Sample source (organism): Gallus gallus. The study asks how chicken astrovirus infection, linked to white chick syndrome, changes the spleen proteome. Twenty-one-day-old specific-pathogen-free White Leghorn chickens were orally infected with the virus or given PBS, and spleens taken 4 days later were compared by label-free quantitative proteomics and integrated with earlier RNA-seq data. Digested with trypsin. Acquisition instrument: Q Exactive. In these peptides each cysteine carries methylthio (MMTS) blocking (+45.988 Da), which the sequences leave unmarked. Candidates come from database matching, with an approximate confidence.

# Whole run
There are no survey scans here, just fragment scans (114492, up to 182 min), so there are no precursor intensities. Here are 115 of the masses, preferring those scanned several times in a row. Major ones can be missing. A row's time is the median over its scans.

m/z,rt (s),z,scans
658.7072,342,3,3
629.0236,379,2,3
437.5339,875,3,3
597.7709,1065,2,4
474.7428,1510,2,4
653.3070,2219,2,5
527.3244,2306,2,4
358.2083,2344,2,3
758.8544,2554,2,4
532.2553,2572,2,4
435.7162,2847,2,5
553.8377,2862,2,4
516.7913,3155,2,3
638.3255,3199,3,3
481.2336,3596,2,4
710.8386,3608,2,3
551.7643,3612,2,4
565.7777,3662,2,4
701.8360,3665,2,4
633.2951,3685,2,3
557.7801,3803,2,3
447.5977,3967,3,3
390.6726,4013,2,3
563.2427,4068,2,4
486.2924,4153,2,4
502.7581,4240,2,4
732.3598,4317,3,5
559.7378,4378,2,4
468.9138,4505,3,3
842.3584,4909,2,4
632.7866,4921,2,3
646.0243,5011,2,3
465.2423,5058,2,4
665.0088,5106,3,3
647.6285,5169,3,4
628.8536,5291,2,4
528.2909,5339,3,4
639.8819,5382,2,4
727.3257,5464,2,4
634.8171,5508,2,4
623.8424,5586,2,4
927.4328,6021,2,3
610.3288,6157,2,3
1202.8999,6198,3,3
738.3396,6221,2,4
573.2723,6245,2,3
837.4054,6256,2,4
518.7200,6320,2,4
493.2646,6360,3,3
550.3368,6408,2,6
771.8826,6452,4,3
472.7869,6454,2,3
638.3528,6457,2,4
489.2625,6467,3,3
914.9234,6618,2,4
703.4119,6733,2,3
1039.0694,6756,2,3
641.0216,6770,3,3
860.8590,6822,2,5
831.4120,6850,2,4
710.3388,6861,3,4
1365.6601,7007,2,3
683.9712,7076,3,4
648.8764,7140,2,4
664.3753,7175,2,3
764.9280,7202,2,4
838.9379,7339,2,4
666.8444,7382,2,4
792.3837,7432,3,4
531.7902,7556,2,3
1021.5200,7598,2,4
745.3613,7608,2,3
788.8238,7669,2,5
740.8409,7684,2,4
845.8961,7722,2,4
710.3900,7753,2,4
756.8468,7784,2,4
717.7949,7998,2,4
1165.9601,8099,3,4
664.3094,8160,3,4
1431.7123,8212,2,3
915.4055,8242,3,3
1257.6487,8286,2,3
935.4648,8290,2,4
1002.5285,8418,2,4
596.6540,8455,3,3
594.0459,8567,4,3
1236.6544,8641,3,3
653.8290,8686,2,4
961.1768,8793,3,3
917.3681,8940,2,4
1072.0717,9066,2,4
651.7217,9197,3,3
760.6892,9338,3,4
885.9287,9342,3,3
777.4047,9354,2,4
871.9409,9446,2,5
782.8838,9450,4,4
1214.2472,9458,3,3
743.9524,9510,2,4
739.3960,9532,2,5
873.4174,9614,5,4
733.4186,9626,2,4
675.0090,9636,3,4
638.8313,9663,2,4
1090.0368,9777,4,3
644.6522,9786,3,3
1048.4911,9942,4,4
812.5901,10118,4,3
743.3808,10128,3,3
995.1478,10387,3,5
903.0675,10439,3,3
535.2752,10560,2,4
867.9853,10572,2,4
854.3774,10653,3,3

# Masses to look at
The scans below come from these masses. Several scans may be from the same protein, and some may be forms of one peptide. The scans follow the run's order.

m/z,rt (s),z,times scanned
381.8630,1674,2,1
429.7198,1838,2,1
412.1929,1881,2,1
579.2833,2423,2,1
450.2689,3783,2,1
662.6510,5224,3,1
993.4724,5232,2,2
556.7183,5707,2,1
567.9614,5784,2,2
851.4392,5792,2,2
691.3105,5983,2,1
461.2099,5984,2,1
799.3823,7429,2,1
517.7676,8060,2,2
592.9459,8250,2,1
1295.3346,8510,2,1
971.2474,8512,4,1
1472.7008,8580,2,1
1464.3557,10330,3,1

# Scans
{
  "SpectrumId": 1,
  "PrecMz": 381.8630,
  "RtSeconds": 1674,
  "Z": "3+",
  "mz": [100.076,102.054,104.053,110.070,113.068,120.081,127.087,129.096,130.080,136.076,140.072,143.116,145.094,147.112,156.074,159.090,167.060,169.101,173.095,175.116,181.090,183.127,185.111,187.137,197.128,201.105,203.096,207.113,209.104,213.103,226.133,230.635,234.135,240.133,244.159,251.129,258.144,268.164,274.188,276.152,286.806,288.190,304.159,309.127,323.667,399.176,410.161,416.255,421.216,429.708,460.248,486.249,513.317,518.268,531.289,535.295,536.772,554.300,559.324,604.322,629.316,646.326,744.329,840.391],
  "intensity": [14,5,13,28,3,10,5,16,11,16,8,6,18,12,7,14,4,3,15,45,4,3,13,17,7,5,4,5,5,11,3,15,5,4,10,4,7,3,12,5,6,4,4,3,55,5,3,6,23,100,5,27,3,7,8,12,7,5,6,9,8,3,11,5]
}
Call: ATLPDADRER
How sure: secure
Source protein: Alpha-actinin-4 (ACTN4, Q90734)
Ion assignments: [(429.708, "y7^2"), (323.667, "y5^2"), (175.116, "y1"), (486.249, "y8^2"), (230.635, "y3^2"), (744.329, "y6-17"), (536.772, "y9^2"), (286.806, "y7^3"), (102.054, "Imm-E"), (840.391, "y7-18"), (304.159, "y2"), (268.164, "b3-18"), (646.326, "y5")]

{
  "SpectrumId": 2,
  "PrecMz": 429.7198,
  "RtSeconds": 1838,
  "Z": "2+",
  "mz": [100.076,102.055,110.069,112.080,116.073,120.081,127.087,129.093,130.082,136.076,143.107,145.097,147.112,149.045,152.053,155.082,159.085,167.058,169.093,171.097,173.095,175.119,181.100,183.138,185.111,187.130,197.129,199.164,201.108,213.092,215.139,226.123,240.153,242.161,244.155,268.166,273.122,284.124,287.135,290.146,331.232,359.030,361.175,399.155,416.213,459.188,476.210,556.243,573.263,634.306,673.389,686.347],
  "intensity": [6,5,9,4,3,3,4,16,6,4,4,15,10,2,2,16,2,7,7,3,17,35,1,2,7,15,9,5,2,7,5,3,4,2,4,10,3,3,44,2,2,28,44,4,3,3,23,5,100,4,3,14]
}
Call: ATLPDADR
How sure: secure
Source protein: Alpha-actinin-4 (ACTN4, Q90734)
Ion assignments: [(573.263, "y5"), (287.135, "y5^2"), (175.119, "y1"), (476.210, "y4"), (173.095, "b2"), (155.082, "b2-18"), (145.097, "a2"), (686.347, "y6"), (268.166, "b3-18"), (197.129, "int. TL-18"), (215.139, "int. TL"), (284.124, "int. PDA"), (459.188, "y4-17"), (273.122, "y2-17"), (290.146, "y2")]

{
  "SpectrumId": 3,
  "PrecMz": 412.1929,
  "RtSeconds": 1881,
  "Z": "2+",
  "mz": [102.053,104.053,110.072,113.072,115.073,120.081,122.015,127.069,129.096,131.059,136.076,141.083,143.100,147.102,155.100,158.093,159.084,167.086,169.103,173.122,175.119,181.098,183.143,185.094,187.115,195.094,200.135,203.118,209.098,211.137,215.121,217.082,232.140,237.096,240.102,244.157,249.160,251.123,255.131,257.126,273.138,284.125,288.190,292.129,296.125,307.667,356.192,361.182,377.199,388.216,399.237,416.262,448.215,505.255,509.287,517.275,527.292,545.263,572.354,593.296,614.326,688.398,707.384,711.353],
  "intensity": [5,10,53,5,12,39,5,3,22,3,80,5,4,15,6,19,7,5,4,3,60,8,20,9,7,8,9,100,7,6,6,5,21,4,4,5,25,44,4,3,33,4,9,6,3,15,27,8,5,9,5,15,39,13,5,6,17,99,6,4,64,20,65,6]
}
Call: FMPSEGR
How sure: secure
Source protein: Alpha-actinin-4 (ACTN4, Q90734)
Ion assignments: [(545.263, "y5"), (175.119, "y1"), (251.123, "a2"), (120.081, "Imm-F"), (448.215, "y4"), (273.138, "y5^2"), (232.140, "y2"), (158.093, "y1-17"), (104.053, "Imm-M"), (361.182, "y3")]

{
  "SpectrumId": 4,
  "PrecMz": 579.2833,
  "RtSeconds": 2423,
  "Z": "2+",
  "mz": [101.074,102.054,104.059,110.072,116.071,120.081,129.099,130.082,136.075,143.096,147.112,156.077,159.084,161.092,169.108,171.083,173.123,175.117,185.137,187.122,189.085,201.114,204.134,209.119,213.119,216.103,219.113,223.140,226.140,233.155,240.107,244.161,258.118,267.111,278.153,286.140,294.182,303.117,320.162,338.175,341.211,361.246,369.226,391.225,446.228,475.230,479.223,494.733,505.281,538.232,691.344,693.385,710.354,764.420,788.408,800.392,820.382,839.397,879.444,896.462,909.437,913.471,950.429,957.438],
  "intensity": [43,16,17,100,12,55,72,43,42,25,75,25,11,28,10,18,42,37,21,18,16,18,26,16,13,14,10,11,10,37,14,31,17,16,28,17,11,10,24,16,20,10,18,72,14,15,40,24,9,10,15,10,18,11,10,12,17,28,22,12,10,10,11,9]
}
Call: SIHEAWTEGK
How sure: secure
Source protein: Alpha-actinin-4 (ACTN4, Q90734)
Ion assignments: [(110.072, "Imm-H"), (147.112, "y1"), (479.223, "y8^2"), (204.134, "y2"), (820.382, "y7"), (102.054, "Imm-E"), (691.344, "y6"), (957.438, "y8")]

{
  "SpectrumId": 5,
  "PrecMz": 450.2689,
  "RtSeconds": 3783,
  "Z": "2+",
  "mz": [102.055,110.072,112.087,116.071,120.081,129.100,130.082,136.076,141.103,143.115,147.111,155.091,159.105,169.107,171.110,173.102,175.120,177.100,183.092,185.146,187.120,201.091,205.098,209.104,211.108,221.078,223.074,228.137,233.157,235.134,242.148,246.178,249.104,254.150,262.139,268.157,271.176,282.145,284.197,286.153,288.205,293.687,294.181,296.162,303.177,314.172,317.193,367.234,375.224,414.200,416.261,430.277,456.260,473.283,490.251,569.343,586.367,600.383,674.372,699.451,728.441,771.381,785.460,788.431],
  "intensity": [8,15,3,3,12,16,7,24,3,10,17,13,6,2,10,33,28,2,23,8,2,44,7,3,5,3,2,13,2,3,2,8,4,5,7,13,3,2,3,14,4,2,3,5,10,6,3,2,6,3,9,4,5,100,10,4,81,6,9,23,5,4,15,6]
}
Call: EAILGIQR
How sure: secure
Source protein: Alpha-actinin-4 (ACTN4, Q90734)
Ion assignments: [(473.283, "y4"), (586.367, "y5"), (175.120, "y1"), (699.451, "y6"), (286.153, "y2-17"), (303.177, "y2"), (416.261, "y3"), (102.055, "a1"), (314.172, "b3"), (296.162, "b3-18"), (456.260, "y4-17"), (569.343, "y5-17"), (284.197, "int. ILG"), (112.087, "Imm-R-17"), (293.687, "y5^2"), (242.148, "int. IQ")]

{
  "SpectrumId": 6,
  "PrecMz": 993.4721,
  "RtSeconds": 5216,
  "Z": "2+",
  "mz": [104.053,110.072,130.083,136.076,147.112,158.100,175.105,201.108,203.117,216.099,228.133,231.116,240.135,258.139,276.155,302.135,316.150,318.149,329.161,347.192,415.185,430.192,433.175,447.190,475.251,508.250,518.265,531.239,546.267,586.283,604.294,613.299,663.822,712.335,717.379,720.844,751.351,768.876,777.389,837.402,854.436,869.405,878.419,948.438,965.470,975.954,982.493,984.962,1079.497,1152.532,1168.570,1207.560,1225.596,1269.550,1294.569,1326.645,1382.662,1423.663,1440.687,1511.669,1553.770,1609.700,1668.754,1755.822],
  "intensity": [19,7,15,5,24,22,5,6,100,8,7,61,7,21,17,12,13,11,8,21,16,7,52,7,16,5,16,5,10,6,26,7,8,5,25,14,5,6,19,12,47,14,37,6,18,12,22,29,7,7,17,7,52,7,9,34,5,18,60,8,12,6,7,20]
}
Call: MVSDINTGWQHLEQAEK
How sure: secure
Source protein: Alpha-actinin-4 (ACTN4, Q90734)
Ion assignments: [(231.116, "b2"), (1440.687, "y12"), (433.175, "b4"), (1225.596, "y10"), (854.436, "y7"), (878.419, "y15^2"), (1326.645, "y11"), (984.962, "parent-17^2"), (604.294, "y5"), (717.379, "y6"), (147.112, "y1"), (982.493, "y8"), (347.192, "y3"), (1755.822, "y15"), (104.053, "Imm-M"), (777.389, "y13^2"), (965.470, "y8-17"), (1423.663, "y12-17"), (1168.570, "y9"), (276.155, "y2"), (475.251, "y4"), (869.405, "y15-18^2"), (720.844, "y12^2"), (316.150, "int. SDI"), (1553.770, "y13"), (837.402, "y7-17"), (302.135, "int. VSD"), (318.149, "b3"), (663.822, "y11^2"), (216.099, "int. NT"), (110.072, "Imm-H"), (430.192, "int. SDIN"), (228.133, "int. IN"), (613.299, "y10^2"), (586.283, "y5-18"), (768.876, "y13-17^2"), (508.250, "int. QHLE"), (1382.662, "b12"), (712.335, "y12-17^2")]

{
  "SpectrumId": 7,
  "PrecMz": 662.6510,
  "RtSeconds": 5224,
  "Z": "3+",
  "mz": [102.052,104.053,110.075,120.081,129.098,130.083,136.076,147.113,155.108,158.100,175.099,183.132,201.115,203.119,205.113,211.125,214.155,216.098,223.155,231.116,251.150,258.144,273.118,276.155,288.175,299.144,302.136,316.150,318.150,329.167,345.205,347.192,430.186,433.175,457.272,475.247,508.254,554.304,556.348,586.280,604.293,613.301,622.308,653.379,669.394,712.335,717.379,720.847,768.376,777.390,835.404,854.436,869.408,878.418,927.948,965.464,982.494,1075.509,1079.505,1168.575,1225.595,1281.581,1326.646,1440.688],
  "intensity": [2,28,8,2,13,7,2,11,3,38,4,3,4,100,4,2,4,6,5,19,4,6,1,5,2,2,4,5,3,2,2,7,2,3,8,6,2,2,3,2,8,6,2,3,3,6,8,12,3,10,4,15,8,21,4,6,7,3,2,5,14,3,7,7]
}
The same neutral mass as scan 6, at another charge and at about the same time. Shared peaks include scan 6's y9, y10, y10^2, y11, y12, y12^2, y13^2 and y15^2.
Call: MVSDINTGWQHLEQAEK
How sure: secure
Source protein: Alpha-actinin-4 (ACTN4, Q90734)
Ion assignments: [(203.119, "a2"), (104.053, "Imm-M"), (878.418, "y15^2"), (231.116, "b2"), (854.436, "y7"), (1225.595, "y10"), (720.847, "y12^2"), (147.113, "y1"), (777.390, "y13^2"), (717.379, "y6"), (604.293, "y5"), (869.408, "y15-18^2"), (1326.646, "y11"), (982.494, "y8"), (347.192, "y3"), (1440.688, "y12"), (712.335, "y12-17^2"), (613.301, "y10^2"), (216.098, "int. NT"), (258.144, "y2-18"), (965.464, "y8-17"), (475.247, "y4"), (316.150, "int. SDI"), (1168.575, "y9"), (276.155, "y2"), (223.155, "int. HL-28"), (251.150, "int. HL"), (927.948, "y16^2"), (302.136, "int. VSD"), (318.150, "b3"), (433.175, "b4"), (508.254, "int. QHLE"), (586.280, "y5-18"), (273.118, "int. NTG")]

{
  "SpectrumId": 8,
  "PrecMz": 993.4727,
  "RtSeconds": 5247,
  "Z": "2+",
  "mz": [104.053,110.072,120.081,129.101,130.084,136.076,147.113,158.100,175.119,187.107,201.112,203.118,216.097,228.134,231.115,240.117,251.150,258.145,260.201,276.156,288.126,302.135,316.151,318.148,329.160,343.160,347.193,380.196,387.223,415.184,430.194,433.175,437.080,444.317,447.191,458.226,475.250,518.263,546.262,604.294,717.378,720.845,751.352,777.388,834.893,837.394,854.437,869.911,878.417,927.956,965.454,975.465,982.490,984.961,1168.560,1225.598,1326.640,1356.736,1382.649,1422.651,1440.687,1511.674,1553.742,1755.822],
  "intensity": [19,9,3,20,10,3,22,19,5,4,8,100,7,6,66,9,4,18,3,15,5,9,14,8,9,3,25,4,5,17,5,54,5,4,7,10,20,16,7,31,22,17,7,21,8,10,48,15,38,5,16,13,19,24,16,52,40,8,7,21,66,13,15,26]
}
Same neutral mass as scan 7, at another charge and at about the same time. Recurring here: that scan's y9, y10, y11, y12, y12^2, y13^2, y15^2 and y16^2.
Call: MVSDINTGWQHLEQAEK
How sure: secure
Source protein: Alpha-actinin-4 (ACTN4, Q90734)
Ion assignments: [(203.118, "a2"), (231.115, "b2"), (1440.687, "y12"), (433.175, "b4"), (1225.598, "y10"), (854.437, "y7"), (1326.640, "y11"), (878.417, "y15^2"), (604.294, "y5"), (1755.822, "y15"), (347.193, "y3"), (984.961, "parent-17^2"), (147.113, "y1"), (717.378, "y6"), (777.388, "y13^2"), (129.101, "y1-18"), (475.250, "y4"), (104.053, "Imm-M"), (982.490, "y8"), (258.145, "y2-18"), (720.845, "y12^2"), (1168.560, "y9"), (518.263, "a5"), (965.454, "y8-17"), (869.911, "y15-17^2"), (276.156, "y2"), (316.151, "int. SDI"), (1511.674, "b13"), (458.226, "y4-17"), (302.135, "int. VSD"), (110.072, "Imm-H"), (834.893, "y14^2"), (318.148, "b3"), (546.262, "b5"), (216.097, "int. NT"), (1382.649, "b12"), (228.134, "int. IN"), (927.956, "y16^2"), (430.194, "int. SDIN"), (251.150, "int. HL"), (187.107, "int. VS"), (343.160, "int. DIN")]

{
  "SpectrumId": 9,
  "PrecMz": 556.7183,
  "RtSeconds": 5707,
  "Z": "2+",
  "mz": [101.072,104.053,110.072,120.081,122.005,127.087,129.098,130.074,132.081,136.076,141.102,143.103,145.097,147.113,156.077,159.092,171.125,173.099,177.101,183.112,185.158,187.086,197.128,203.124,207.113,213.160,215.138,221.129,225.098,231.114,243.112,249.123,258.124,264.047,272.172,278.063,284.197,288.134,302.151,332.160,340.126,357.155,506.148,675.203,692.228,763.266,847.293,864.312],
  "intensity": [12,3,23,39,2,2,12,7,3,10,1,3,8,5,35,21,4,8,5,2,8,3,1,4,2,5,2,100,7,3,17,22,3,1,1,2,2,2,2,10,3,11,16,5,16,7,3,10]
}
Call: TFTAWCNSH
How sure: secure
Source protein: Alpha-actinin-4 (ACTN4, Q90734) (or a close relative)
Ion assignments: [(221.129, "a2"), (120.081, "Imm-F"), (156.077, "y1"), (110.072, "Imm-H"), (249.123, "b2"), (159.092, "Imm-W"), (243.112, "y2"), (692.228, "y5"), (506.148, "y4"), (357.155, "y3"), (864.312, "y7"), (332.160, "b3-18"), (763.266, "y6"), (225.098, "y2-18"), (675.203, "y5-17"), (231.114, "b2-18"), (340.126, "y3-17"), (258.124, "int. AW"), (847.293, "y7-17"), (264.047, "int. CN")]

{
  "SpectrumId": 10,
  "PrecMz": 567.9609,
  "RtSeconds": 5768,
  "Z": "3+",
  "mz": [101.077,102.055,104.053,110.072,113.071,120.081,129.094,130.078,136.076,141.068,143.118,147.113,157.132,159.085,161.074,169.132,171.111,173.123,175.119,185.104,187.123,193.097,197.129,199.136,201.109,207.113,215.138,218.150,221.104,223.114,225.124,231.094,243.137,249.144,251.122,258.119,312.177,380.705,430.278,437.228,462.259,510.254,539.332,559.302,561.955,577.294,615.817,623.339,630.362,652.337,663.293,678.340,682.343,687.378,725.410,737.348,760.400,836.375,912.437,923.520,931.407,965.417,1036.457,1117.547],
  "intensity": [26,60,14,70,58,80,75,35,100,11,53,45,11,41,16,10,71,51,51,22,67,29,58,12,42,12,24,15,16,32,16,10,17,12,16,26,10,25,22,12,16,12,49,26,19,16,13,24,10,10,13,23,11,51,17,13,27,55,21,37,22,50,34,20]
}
Call: QLETIDELHLEYAK
How sure: secure
Source protein: Alpha-actinin-4 (ACTN4, Q90734)
Ion assignments: [(136.076, "Imm-Y"), (110.072, "Imm-H"), (102.055, "Imm-E"), (147.113, "y1"), (760.400, "y6"), (380.705, "y6^2"), (623.339, "y5"), (1117.547, "y9"), (561.955, "parent-18^3"), (225.124, "b2-17"), (218.150, "y2"), (615.817, "y10^2"), (510.254, "y4"), (682.343, "b6-18"), (652.337, "b11-18^2"), (312.177, "y5^2")]

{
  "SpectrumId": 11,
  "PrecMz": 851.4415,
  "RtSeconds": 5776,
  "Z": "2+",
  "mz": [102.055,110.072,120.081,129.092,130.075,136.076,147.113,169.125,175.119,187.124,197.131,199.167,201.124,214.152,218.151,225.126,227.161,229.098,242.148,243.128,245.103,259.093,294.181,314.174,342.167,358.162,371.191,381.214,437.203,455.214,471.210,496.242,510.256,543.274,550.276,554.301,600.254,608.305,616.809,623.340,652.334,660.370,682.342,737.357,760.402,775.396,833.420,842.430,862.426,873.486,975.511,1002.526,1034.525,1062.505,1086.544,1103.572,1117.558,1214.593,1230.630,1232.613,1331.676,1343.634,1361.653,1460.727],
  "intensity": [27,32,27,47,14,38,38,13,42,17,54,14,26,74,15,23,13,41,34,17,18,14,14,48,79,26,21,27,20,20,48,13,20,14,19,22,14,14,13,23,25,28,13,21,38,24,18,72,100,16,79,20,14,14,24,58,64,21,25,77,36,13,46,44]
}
The same neutral mass as scan 10, at another charge and at about the same time. Recurring here: that scan's y1, y2, y4, y5, y6 and y9.
Call: QLETIDELHLEYAK
How sure: secure
Source protein: Alpha-actinin-4 (ACTN4, Q90734)
Ion assignments: [(214.152, "a2"), (842.430, "parent-18^2"), (1117.558, "y9"), (1460.727, "y12"), (136.076, "Imm-Y"), (147.113, "y1"), (760.402, "y6"), (1331.676, "y11"), (242.148, "b2"), (110.072, "Imm-H"), (102.055, "Imm-E"), (381.214, "y3"), (358.162, "int. IDE"), (201.124, "y2-17"), (652.334, "b11-18^2"), (1230.630, "y10"), (623.340, "y5"), (225.126, "b2-17"), (371.191, "b3"), (455.214, "b4-17"), (1002.526, "y8"), (510.256, "y4"), (550.276, "y9-18^2"), (873.486, "y7"), (218.151, "y2"), (1062.505, "b9-17"), (682.342, "b6-18")]

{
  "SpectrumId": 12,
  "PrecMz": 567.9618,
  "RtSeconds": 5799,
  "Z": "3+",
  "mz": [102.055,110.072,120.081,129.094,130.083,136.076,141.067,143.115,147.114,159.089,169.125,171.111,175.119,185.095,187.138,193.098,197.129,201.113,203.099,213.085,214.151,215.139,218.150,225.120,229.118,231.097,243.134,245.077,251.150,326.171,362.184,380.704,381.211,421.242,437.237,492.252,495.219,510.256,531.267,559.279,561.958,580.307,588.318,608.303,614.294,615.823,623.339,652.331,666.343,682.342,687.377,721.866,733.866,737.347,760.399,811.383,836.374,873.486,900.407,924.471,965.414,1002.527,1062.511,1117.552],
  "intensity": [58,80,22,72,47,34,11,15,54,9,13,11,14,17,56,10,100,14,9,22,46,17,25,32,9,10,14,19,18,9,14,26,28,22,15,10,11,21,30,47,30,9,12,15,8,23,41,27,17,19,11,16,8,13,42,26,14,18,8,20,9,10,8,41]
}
The same precursor as scan 10. Shared peaks include scan 10's y1, y2, y4, y5, y6, y6^2, y9 and y10^2.
Call: QLETIDELHLEYAK
How sure: secure
Source protein: Alpha-actinin-4 (ACTN4, Q90734)
Ion assignments: [(197.129, "int. TI-18"), (110.072, "Imm-H"), (102.055, "Imm-E"), (147.114, "y1"), (559.279, "y9^2"), (760.399, "y6"), (623.339, "y5"), (1117.552, "y9"), (136.076, "Imm-Y"), (225.120, "b2-17"), (561.958, "parent-18^3"), (531.267, "b9-18^2"), (381.211, "y3"), (652.331, "b11-18^2"), (380.704, "y6^2"), (811.383, "b7-18"), (218.150, "y2"), (615.823, "y10^2"), (510.256, "y4"), (924.471, "b8-18"), (245.077, "int. DE"), (682.342, "b6-18"), (251.150, "int. LH"), (873.486, "y7"), (215.139, "int. TI"), (666.343, "y11^2"), (721.866, "y12-18^2"), (243.134, "int. LE"), (495.219, "int. DELH"), (231.097, "int. ET"), (1002.527, "y8"), (229.118, "int. ID"), (733.866, "b12-18^2"), (1062.511, "b9-17")]

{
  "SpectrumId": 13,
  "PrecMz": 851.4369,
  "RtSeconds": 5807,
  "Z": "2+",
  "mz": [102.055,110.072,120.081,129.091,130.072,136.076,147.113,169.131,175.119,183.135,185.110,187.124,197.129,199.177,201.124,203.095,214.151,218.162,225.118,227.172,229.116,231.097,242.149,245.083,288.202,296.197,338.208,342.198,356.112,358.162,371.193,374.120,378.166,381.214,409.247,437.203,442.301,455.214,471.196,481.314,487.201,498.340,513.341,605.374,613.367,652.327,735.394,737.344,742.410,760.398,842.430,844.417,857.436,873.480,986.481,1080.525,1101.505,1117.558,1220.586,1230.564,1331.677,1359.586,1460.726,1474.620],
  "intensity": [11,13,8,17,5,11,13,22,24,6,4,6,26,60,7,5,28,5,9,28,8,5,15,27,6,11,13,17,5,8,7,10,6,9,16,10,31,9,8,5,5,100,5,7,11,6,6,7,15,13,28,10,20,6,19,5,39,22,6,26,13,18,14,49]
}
The same neutral mass as scan 10, at another charge. The peaks in common include that scan's y1, y6 and y9.
Call: QLETIDELHLEYAK
How sure: secure
Source protein: Alpha-actinin-4 (ACTN4, Q90734)
Ion assignments: [(842.430, "parent-18^2"), (1117.558, "y9"), (242.149, "b2"), (1460.726, "y12"), (147.113, "y1"), (760.398, "y6"), (110.072, "Imm-H"), (1331.677, "y11"), (102.055, "Imm-E"), (136.076, "Imm-Y"), (455.214, "b4-17"), (381.214, "y3"), (201.124, "y2-17"), (371.193, "b3"), (873.480, "y7"), (652.327, "b11-18^2")]
Probable second peptide in the scan: LLDEEDEDEDPLLR/2 at m/z 850.90, with y1 175.119, y2 288.202, y4 498.340, y5 613.367, y6 742.410, y7 857.436, y8 986.481, y9 1101.505, y11 1359.586, y12 1474.620

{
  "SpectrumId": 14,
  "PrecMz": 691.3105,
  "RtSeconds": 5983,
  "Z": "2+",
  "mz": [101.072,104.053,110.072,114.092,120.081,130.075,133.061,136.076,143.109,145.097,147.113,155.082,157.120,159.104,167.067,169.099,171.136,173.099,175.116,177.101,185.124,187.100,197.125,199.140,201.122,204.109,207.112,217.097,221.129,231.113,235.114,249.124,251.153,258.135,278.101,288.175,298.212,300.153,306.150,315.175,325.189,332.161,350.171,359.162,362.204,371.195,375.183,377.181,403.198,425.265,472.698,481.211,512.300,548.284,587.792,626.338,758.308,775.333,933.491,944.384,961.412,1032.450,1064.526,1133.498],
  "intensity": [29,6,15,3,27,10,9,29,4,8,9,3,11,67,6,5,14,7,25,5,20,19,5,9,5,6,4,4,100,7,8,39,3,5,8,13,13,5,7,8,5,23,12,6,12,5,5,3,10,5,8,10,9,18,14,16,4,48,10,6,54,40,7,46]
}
Against scan 9, the neutral mass is about 269.18 Da heavier. Recurring here: that scan's b2. Moved by the same mass: that scan's y1 to 425.265 (y3 here), y3 to 626.338 (y5 here), y4 to 775.333 (y6 here), y5 to 961.412 (y7 here), y6 to 1032.450 (y8 here).
Call: TFTAWCNSHLR
How sure: secure
Source protein: Alpha-actinin-4 (ACTN4, Q90734) (or a close relative)
Ion assignments: [(221.129, "a2"), (961.412, "y7"), (775.333, "y6"), (1133.498, "y9"), (1032.450, "y8"), (249.124, "b2"), (120.081, "Imm-F"), (175.116, "y1"), (332.161, "b3-18"), (626.338, "y5"), (110.072, "Imm-H"), (350.171, "b3"), (403.198, "b4-18"), (481.211, "y7^2"), (472.698, "y7-17^2"), (231.113, "b2-18"), (944.384, "y7-17"), (425.265, "y3"), (758.308, "y6-17")]

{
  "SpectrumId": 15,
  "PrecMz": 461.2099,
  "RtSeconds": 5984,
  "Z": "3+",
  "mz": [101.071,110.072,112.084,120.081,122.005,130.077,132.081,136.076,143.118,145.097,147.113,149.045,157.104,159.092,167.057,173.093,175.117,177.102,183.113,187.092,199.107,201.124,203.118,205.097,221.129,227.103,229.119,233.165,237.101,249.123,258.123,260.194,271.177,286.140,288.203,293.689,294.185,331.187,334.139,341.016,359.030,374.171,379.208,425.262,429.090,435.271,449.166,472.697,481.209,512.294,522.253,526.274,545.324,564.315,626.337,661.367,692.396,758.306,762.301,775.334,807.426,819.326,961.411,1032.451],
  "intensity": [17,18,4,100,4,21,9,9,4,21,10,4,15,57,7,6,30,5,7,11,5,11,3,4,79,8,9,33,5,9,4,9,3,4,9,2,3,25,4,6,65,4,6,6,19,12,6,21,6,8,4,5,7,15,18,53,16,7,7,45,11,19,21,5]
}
Same neutral mass as scan 14, at another charge and at about the same time. The peaks in common include scan 14's b2, y1, y3, y5, y6, y7, y7^2 and y8.
Call: TFTAWCNSHLR
How sure: secure
Source protein: Alpha-actinin-4 (ACTN4, Q90734) (or a close relative)
Ion assignments: [(120.081, "Imm-F"), (221.129, "a2"), (159.092, "Imm-W"), (775.334, "y6"), (175.117, "y1"), (472.697, "y7-17^2"), (145.097, "int. TA-28"), (961.411, "y7"), (626.337, "y5"), (110.072, "Imm-H"), (249.123, "b2"), (288.203, "y2"), (512.294, "y4"), (758.306, "y6-17"), (173.093, "int. TA"), (425.262, "y3"), (481.209, "y7^2"), (1032.451, "y8"), (258.123, "int. AW"), (271.177, "y2-17")]
Probable second peptide in the scan: VGSCFGFR/2 at m/z 459.70, with y3 379.208, y4 526.274, y6 762.301, y7 819.326

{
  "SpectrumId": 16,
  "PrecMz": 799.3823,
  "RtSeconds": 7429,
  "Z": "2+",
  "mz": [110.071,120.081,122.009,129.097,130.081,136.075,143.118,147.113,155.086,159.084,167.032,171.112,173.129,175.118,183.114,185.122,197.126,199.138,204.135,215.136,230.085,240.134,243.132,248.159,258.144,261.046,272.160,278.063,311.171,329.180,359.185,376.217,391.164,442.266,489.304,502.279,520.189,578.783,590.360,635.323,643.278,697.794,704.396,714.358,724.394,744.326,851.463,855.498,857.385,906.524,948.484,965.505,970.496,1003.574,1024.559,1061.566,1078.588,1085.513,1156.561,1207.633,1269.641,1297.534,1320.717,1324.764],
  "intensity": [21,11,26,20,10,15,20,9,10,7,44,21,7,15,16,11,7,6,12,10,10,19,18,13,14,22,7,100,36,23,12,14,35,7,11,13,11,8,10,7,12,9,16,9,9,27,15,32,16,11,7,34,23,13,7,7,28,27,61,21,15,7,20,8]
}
Call: CQLEINFNTLQTK
How sure: probable
Source protein: Alpha-actinin-4 (ACTN4, Q90734) (or a close relative)
Ion assignments: [(278.063, "b2"), (311.171, "int. NTL-18"), (965.505, "y8"), (1078.588, "y9"), (122.009, "a1"), (329.180, "int. NTL"), (1207.633, "y10"), (1320.717, "y11"), (704.396, "y6"), (851.463, "y7"), (376.217, "y3"), (248.159, "y2"), (520.189, "b4"), (120.081, "Imm-F"), (489.304, "y4"), (147.113, "y1"), (1061.566, "y9-17"), (948.484, "y8-17")]

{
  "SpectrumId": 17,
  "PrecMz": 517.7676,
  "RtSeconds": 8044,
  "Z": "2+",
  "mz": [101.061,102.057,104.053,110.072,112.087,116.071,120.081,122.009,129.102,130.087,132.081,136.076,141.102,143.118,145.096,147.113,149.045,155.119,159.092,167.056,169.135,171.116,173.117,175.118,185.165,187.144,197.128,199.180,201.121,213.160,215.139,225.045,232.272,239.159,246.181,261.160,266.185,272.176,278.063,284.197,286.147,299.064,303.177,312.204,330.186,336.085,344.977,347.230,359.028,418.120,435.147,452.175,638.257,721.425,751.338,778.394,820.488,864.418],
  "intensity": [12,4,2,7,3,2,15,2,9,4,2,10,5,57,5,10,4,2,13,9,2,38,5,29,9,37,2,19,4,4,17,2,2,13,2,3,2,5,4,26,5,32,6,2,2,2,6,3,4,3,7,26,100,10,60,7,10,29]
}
Call: GLLLWCQR
How sure: secure
Source protein: Alpha-actinin-4 (ACTN4, Q90734) (or a close relative)
Ion assignments: [(638.257, "y4"), (751.338, "y5"), (143.118, "a2"), (171.116, "b2"), (175.118, "y1"), (864.418, "y6"), (452.175, "y3"), (284.197, "b3"), (159.092, "Imm-W"), (435.147, "y3-17"), (303.177, "y2"), (286.147, "y2-17"), (278.063, "int. CQ"), (112.087, "Imm-R-17"), (266.185, "b3-18"), (336.085, "int. WC")]

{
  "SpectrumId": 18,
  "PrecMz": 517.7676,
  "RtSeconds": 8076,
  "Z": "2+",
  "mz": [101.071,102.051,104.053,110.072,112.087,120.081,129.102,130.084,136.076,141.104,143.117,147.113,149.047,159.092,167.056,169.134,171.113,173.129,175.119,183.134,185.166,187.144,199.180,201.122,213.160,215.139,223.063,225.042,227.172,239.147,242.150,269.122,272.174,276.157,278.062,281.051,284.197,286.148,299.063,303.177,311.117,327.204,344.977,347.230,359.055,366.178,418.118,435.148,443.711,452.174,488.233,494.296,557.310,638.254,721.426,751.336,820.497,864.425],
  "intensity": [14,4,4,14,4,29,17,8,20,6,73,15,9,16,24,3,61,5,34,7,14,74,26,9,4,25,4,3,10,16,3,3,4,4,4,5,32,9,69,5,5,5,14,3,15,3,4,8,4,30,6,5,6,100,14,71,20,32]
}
The same precursor as scan 17. The peaks in common include that scan's b2, b3, y1, y2, y3, y4, y5 and y6.
Call: GLLLWCQR
How sure: secure
Source protein: Alpha-actinin-4 (ACTN4, Q90734) (or a close relative)
Ion assignments: [(638.254, "y4"), (143.117, "a2"), (751.336, "y5"), (171.113, "b2"), (175.119, "y1"), (284.197, "b3"), (864.425, "y6"), (452.174, "y3"), (159.092, "Imm-W"), (101.071, "Imm-Q"), (286.148, "y2-17"), (435.148, "y3-17"), (311.117, "y4-17^2"), (303.177, "y2"), (278.062, "int. CQ"), (112.087, "Imm-R-17")]

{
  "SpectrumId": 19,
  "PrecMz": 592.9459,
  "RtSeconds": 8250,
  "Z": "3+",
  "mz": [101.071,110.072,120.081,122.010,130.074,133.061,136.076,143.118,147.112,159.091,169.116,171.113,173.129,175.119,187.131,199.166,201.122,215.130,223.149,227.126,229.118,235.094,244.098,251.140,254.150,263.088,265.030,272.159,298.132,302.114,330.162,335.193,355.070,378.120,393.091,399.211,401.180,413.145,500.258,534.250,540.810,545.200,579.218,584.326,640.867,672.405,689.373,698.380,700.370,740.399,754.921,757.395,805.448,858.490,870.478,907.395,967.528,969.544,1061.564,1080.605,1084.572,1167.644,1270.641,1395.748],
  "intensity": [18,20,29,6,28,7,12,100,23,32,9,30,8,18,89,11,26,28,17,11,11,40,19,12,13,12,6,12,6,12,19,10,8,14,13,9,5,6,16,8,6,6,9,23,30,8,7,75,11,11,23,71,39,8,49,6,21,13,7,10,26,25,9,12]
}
Call: ICDQWDVLGSLTHSR selected as M+1
How sure: secure
Source protein: Alpha-actinin-4 (ACTN4, Q90734)
Ion assignments: [(757.395, "y7"), (870.478, "y8"), (235.094, "a2"), (159.091, "Imm-W"), (1084.572, "y10"), (110.072, "Imm-H"), (175.119, "y1"), (101.071, "Imm-Q"), (500.258, "y4"), (969.544, "y9"), (393.091, "int. CDQ"), (263.088, "b2"), (700.370, "y6"), (399.211, "y3"), (1270.641, "y11"), (545.200, "int. DQWD"), (401.180, "int. WDV")]

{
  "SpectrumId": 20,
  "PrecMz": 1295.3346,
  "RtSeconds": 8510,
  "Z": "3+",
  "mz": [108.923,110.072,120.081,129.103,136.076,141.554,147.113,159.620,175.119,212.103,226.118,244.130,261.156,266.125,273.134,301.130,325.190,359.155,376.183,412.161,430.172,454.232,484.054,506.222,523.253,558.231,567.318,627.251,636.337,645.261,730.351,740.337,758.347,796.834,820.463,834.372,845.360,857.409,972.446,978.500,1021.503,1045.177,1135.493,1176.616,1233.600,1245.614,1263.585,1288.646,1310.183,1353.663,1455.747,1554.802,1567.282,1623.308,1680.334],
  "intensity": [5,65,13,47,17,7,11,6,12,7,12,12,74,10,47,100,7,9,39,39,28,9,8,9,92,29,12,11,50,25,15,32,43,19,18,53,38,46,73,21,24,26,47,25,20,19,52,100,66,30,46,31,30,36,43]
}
Call: HYEQSIVDYKPNLELLEQQHQLVQEALIFDNK selected as M+2
How sure: secure
Source protein: a variant or close relative of Alpha-actinin-4 (ACTN4, Q90734)
Ion assignments: [(301.130, "b2"), (1288.646, "parent-18^3"), (523.253, "y4"), (261.156, "y2"), (972.446, "b8"), (1310.183, "y22^2"), (110.072, "Imm-H"), (1263.585, "b10"), (636.337, "y5"), (129.103, "y1-18"), (273.134, "a2"), (1135.493, "b9"), (1455.747, "y24^2"), (857.409, "b7"), (1680.334, "b28^2"), (758.347, "b6"), (412.161, "b3-18"), (376.183, "y3"), (740.337, "b6-18"), (1554.802, "y13"), (1567.282, "b26^2"), (1353.663, "b22^2"), (558.231, "b4"), (430.172, "b3"), (645.261, "b5"), (1176.616, "y10"), (1245.614, "b10-18"), (820.463, "y7"), (136.076, "Imm-Y"), (730.351, "a6"), (120.081, "Imm-F"), (567.318, "int. PNLEL"), (244.130, "y2-17"), (147.113, "y1"), (627.251, "b5-18"), (266.125, "int. QH"), (454.232, "int. PNLE"), (506.222, "y4-17"), (359.155, "y3-17"), (212.103, "int. PN"), (325.190, "int. PNL")]

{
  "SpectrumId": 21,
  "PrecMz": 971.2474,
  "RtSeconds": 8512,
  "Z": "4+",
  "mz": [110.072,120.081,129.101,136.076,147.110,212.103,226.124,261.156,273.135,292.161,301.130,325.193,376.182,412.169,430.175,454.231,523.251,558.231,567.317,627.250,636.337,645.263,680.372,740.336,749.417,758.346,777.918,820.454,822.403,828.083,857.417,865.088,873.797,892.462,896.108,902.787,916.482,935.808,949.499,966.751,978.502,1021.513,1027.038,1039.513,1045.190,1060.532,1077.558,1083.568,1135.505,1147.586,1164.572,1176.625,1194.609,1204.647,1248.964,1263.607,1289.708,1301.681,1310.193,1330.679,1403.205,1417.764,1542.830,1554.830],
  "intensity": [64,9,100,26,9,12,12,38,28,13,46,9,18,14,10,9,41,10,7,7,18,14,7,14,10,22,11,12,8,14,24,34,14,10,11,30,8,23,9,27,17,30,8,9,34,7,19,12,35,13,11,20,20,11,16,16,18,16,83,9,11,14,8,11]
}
Call: HYEQSIVDYKPNLELLEQQHQLVQEALIFDNK
How sure: secure
Source protein: a variant or close relative of Alpha-actinin-4 (ACTN4, Q90734)
Ion assignments: [(129.101, "y1-18"), (1310.193, "y22^2"), (110.072, "Imm-H"), (301.130, "b2"), (523.251, "y4"), (261.156, "y2"), (1135.505, "b9"), (1045.190, "b26^3"), (865.088, "b21^3"), (1021.513, "b25^3"), (902.787, "b22^3"), (273.135, "a2"), (966.751, "parent-18^4"), (136.076, "Imm-Y"), (857.417, "b7"), (935.808, "b23^3"), (758.346, "b6"), (1176.625, "y10"), (1194.609, "y30^3"), (1077.558, "y9"), (1289.708, "y11"), (636.337, "y5"), (376.182, "y3"), (978.502, "b24^3"), (1301.681, "y22-17^2"), (1263.607, "b10"), (1248.964, "y31^3"), (873.797, "y22^3"), (740.336, "b6-18"), (1417.764, "y12"), (645.263, "b5"), (1083.568, "y18^2"), (820.454, "y7"), (212.103, "int. PN"), (777.918, "y13^2"), (1204.647, "y20^2"), (1554.830, "y13"), (1403.205, "b23^2"), (1164.572, "b19^2"), (558.231, "b4"), (430.175, "b3"), (749.417, "y6"), (949.499, "y8"), (454.231, "int. PNLE"), (120.081, "Imm-F"), (822.403, "b20^3"), (1027.038, "y17^2"), (1060.532, "y9-17"), (627.250, "b5-18"), (567.317, "int. PNLEL")]

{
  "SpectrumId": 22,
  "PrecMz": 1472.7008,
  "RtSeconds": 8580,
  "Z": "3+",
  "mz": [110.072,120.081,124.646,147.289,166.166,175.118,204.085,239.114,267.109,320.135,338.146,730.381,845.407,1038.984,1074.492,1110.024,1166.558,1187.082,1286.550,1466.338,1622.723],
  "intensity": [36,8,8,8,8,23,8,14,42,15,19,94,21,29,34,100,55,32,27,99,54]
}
Call: HEAFESDLAAHQDRVEQIAAIAQELNELDYYDSPSVNAR selected as M+1
How sure: probable
Source protein: Alpha-actinin-4 (ACTN4, Q90734) (or a close relative)
Ion assignments: [(1110.024, "b20^2"), (1466.338, "parent-18^3"), (730.381, "y7"), (1166.558, "b21^2"), (267.109, "b2"), (110.072, "Imm-H"), (1074.492, "b19^2"), (1038.984, "b18^2"), (1286.550, "y11"), (175.118, "y1"), (845.407, "y8"), (338.146, "b3"), (320.135, "b3-18"), (239.114, "a2"), (120.081, "Imm-F")]

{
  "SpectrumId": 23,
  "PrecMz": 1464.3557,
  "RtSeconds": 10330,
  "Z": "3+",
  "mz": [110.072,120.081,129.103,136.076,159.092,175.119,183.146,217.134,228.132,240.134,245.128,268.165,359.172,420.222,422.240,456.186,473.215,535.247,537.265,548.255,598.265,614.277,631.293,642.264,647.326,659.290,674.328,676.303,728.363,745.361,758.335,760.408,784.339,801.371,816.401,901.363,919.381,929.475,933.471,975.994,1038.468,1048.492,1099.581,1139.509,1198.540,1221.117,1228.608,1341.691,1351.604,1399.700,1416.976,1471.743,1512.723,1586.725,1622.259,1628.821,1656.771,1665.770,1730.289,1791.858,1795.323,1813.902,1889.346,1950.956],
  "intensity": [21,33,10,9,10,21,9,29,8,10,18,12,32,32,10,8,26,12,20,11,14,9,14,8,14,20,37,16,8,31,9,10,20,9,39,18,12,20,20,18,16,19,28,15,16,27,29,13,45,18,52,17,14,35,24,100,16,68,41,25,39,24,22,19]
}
Call: AAPFNNWMESAMEDLQDMFIVHTIEEIEGLIAAHDQFK
How sure: probable
Source protein: Alpha-actinin-4 (ACTN4, Q90734)
Ion assignments: [(1665.770, "y29^2"), (1730.289, "y30^2"), (816.401, "y7"), (674.328, "y5"), (120.081, "Imm-F"), (359.172, "int. PFN"), (745.361, "y6"), (1228.608, "y11"), (1099.581, "y10"), (1221.117, "y21^2"), (1622.259, "y28^2"), (1813.902, "y16"), (110.072, "Imm-H"), (659.290, "int. PFNNW"), (537.265, "y4"), (929.475, "y8"), (784.339, "b7-17"), (1950.956, "y17"), (975.994, "y17^2"), (1656.771, "y29-18^2"), (598.265, "b6-17"), (1512.723, "y26-17^2"), (1341.691, "y12"), (422.240, "y3"), (159.092, "Imm-W"), (129.103, "y1-18"), (240.134, "b3"), (801.371, "b7")]

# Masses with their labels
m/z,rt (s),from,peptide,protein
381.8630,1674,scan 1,ATLPDADRER,ACTN4
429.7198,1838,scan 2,ATLPDADR,ACTN4
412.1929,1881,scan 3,FMPSEGR,ACTN4
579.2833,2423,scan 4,SIHEAWTEGK,ACTN4
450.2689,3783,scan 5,EAILGIQR,ACTN4
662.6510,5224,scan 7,MVSDINTGWQHLEQAEK,ACTN4
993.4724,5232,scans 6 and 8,MVSDINTGWQHLEQAEK,ACTN4
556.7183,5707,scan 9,TFTAWCNSH,ACTN4 (or a close relative)
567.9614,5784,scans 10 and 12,QLETIDELHLEYAK,ACTN4
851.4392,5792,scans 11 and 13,QLETIDELHLEYAK,ACTN4
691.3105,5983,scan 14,TFTAWCNSHLR,ACTN4 (or a close relative)
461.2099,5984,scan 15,TFTAWCNSHLR,ACTN4 (or a close relative)
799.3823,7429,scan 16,CQLEINFNTLQTK,ACTN4 (or a close relative)
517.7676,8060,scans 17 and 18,GLLLWCQR,ACTN4 (or a close relative)
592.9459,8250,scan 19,ICDQWDVLGSLTHSR selected as M+1,ACTN4
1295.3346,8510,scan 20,HYEQSIVDYKPNLELLEQQHQLVQEALIFDNK selected as M+2,a variant or close relative of ACTN4
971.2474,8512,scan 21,HYEQSIVDYKPNLELLEQQHQLVQEALIFDNK,a variant or close relative of ACTN4
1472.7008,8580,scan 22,HEAFESDLAAHQDRVEQIAAIAQELNELDYYDSPSVNAR selected as M+1,ACTN4 (or a close relative)
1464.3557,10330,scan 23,AAPFNNWMESAMEDLQDMFIVHTIEEIEGLIAAHDQFK,ACTN4

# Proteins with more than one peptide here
- Scans 1, 2, 3, 4, 5, 6, 7, 8, 9, 10, 11, 12, 13, 14, 15, 16, 17, 18, 19, 20, 21, 22 and 23: 15 peptides of Alpha-actinin-4 (ACTN4, Q90734) or of its close relatives.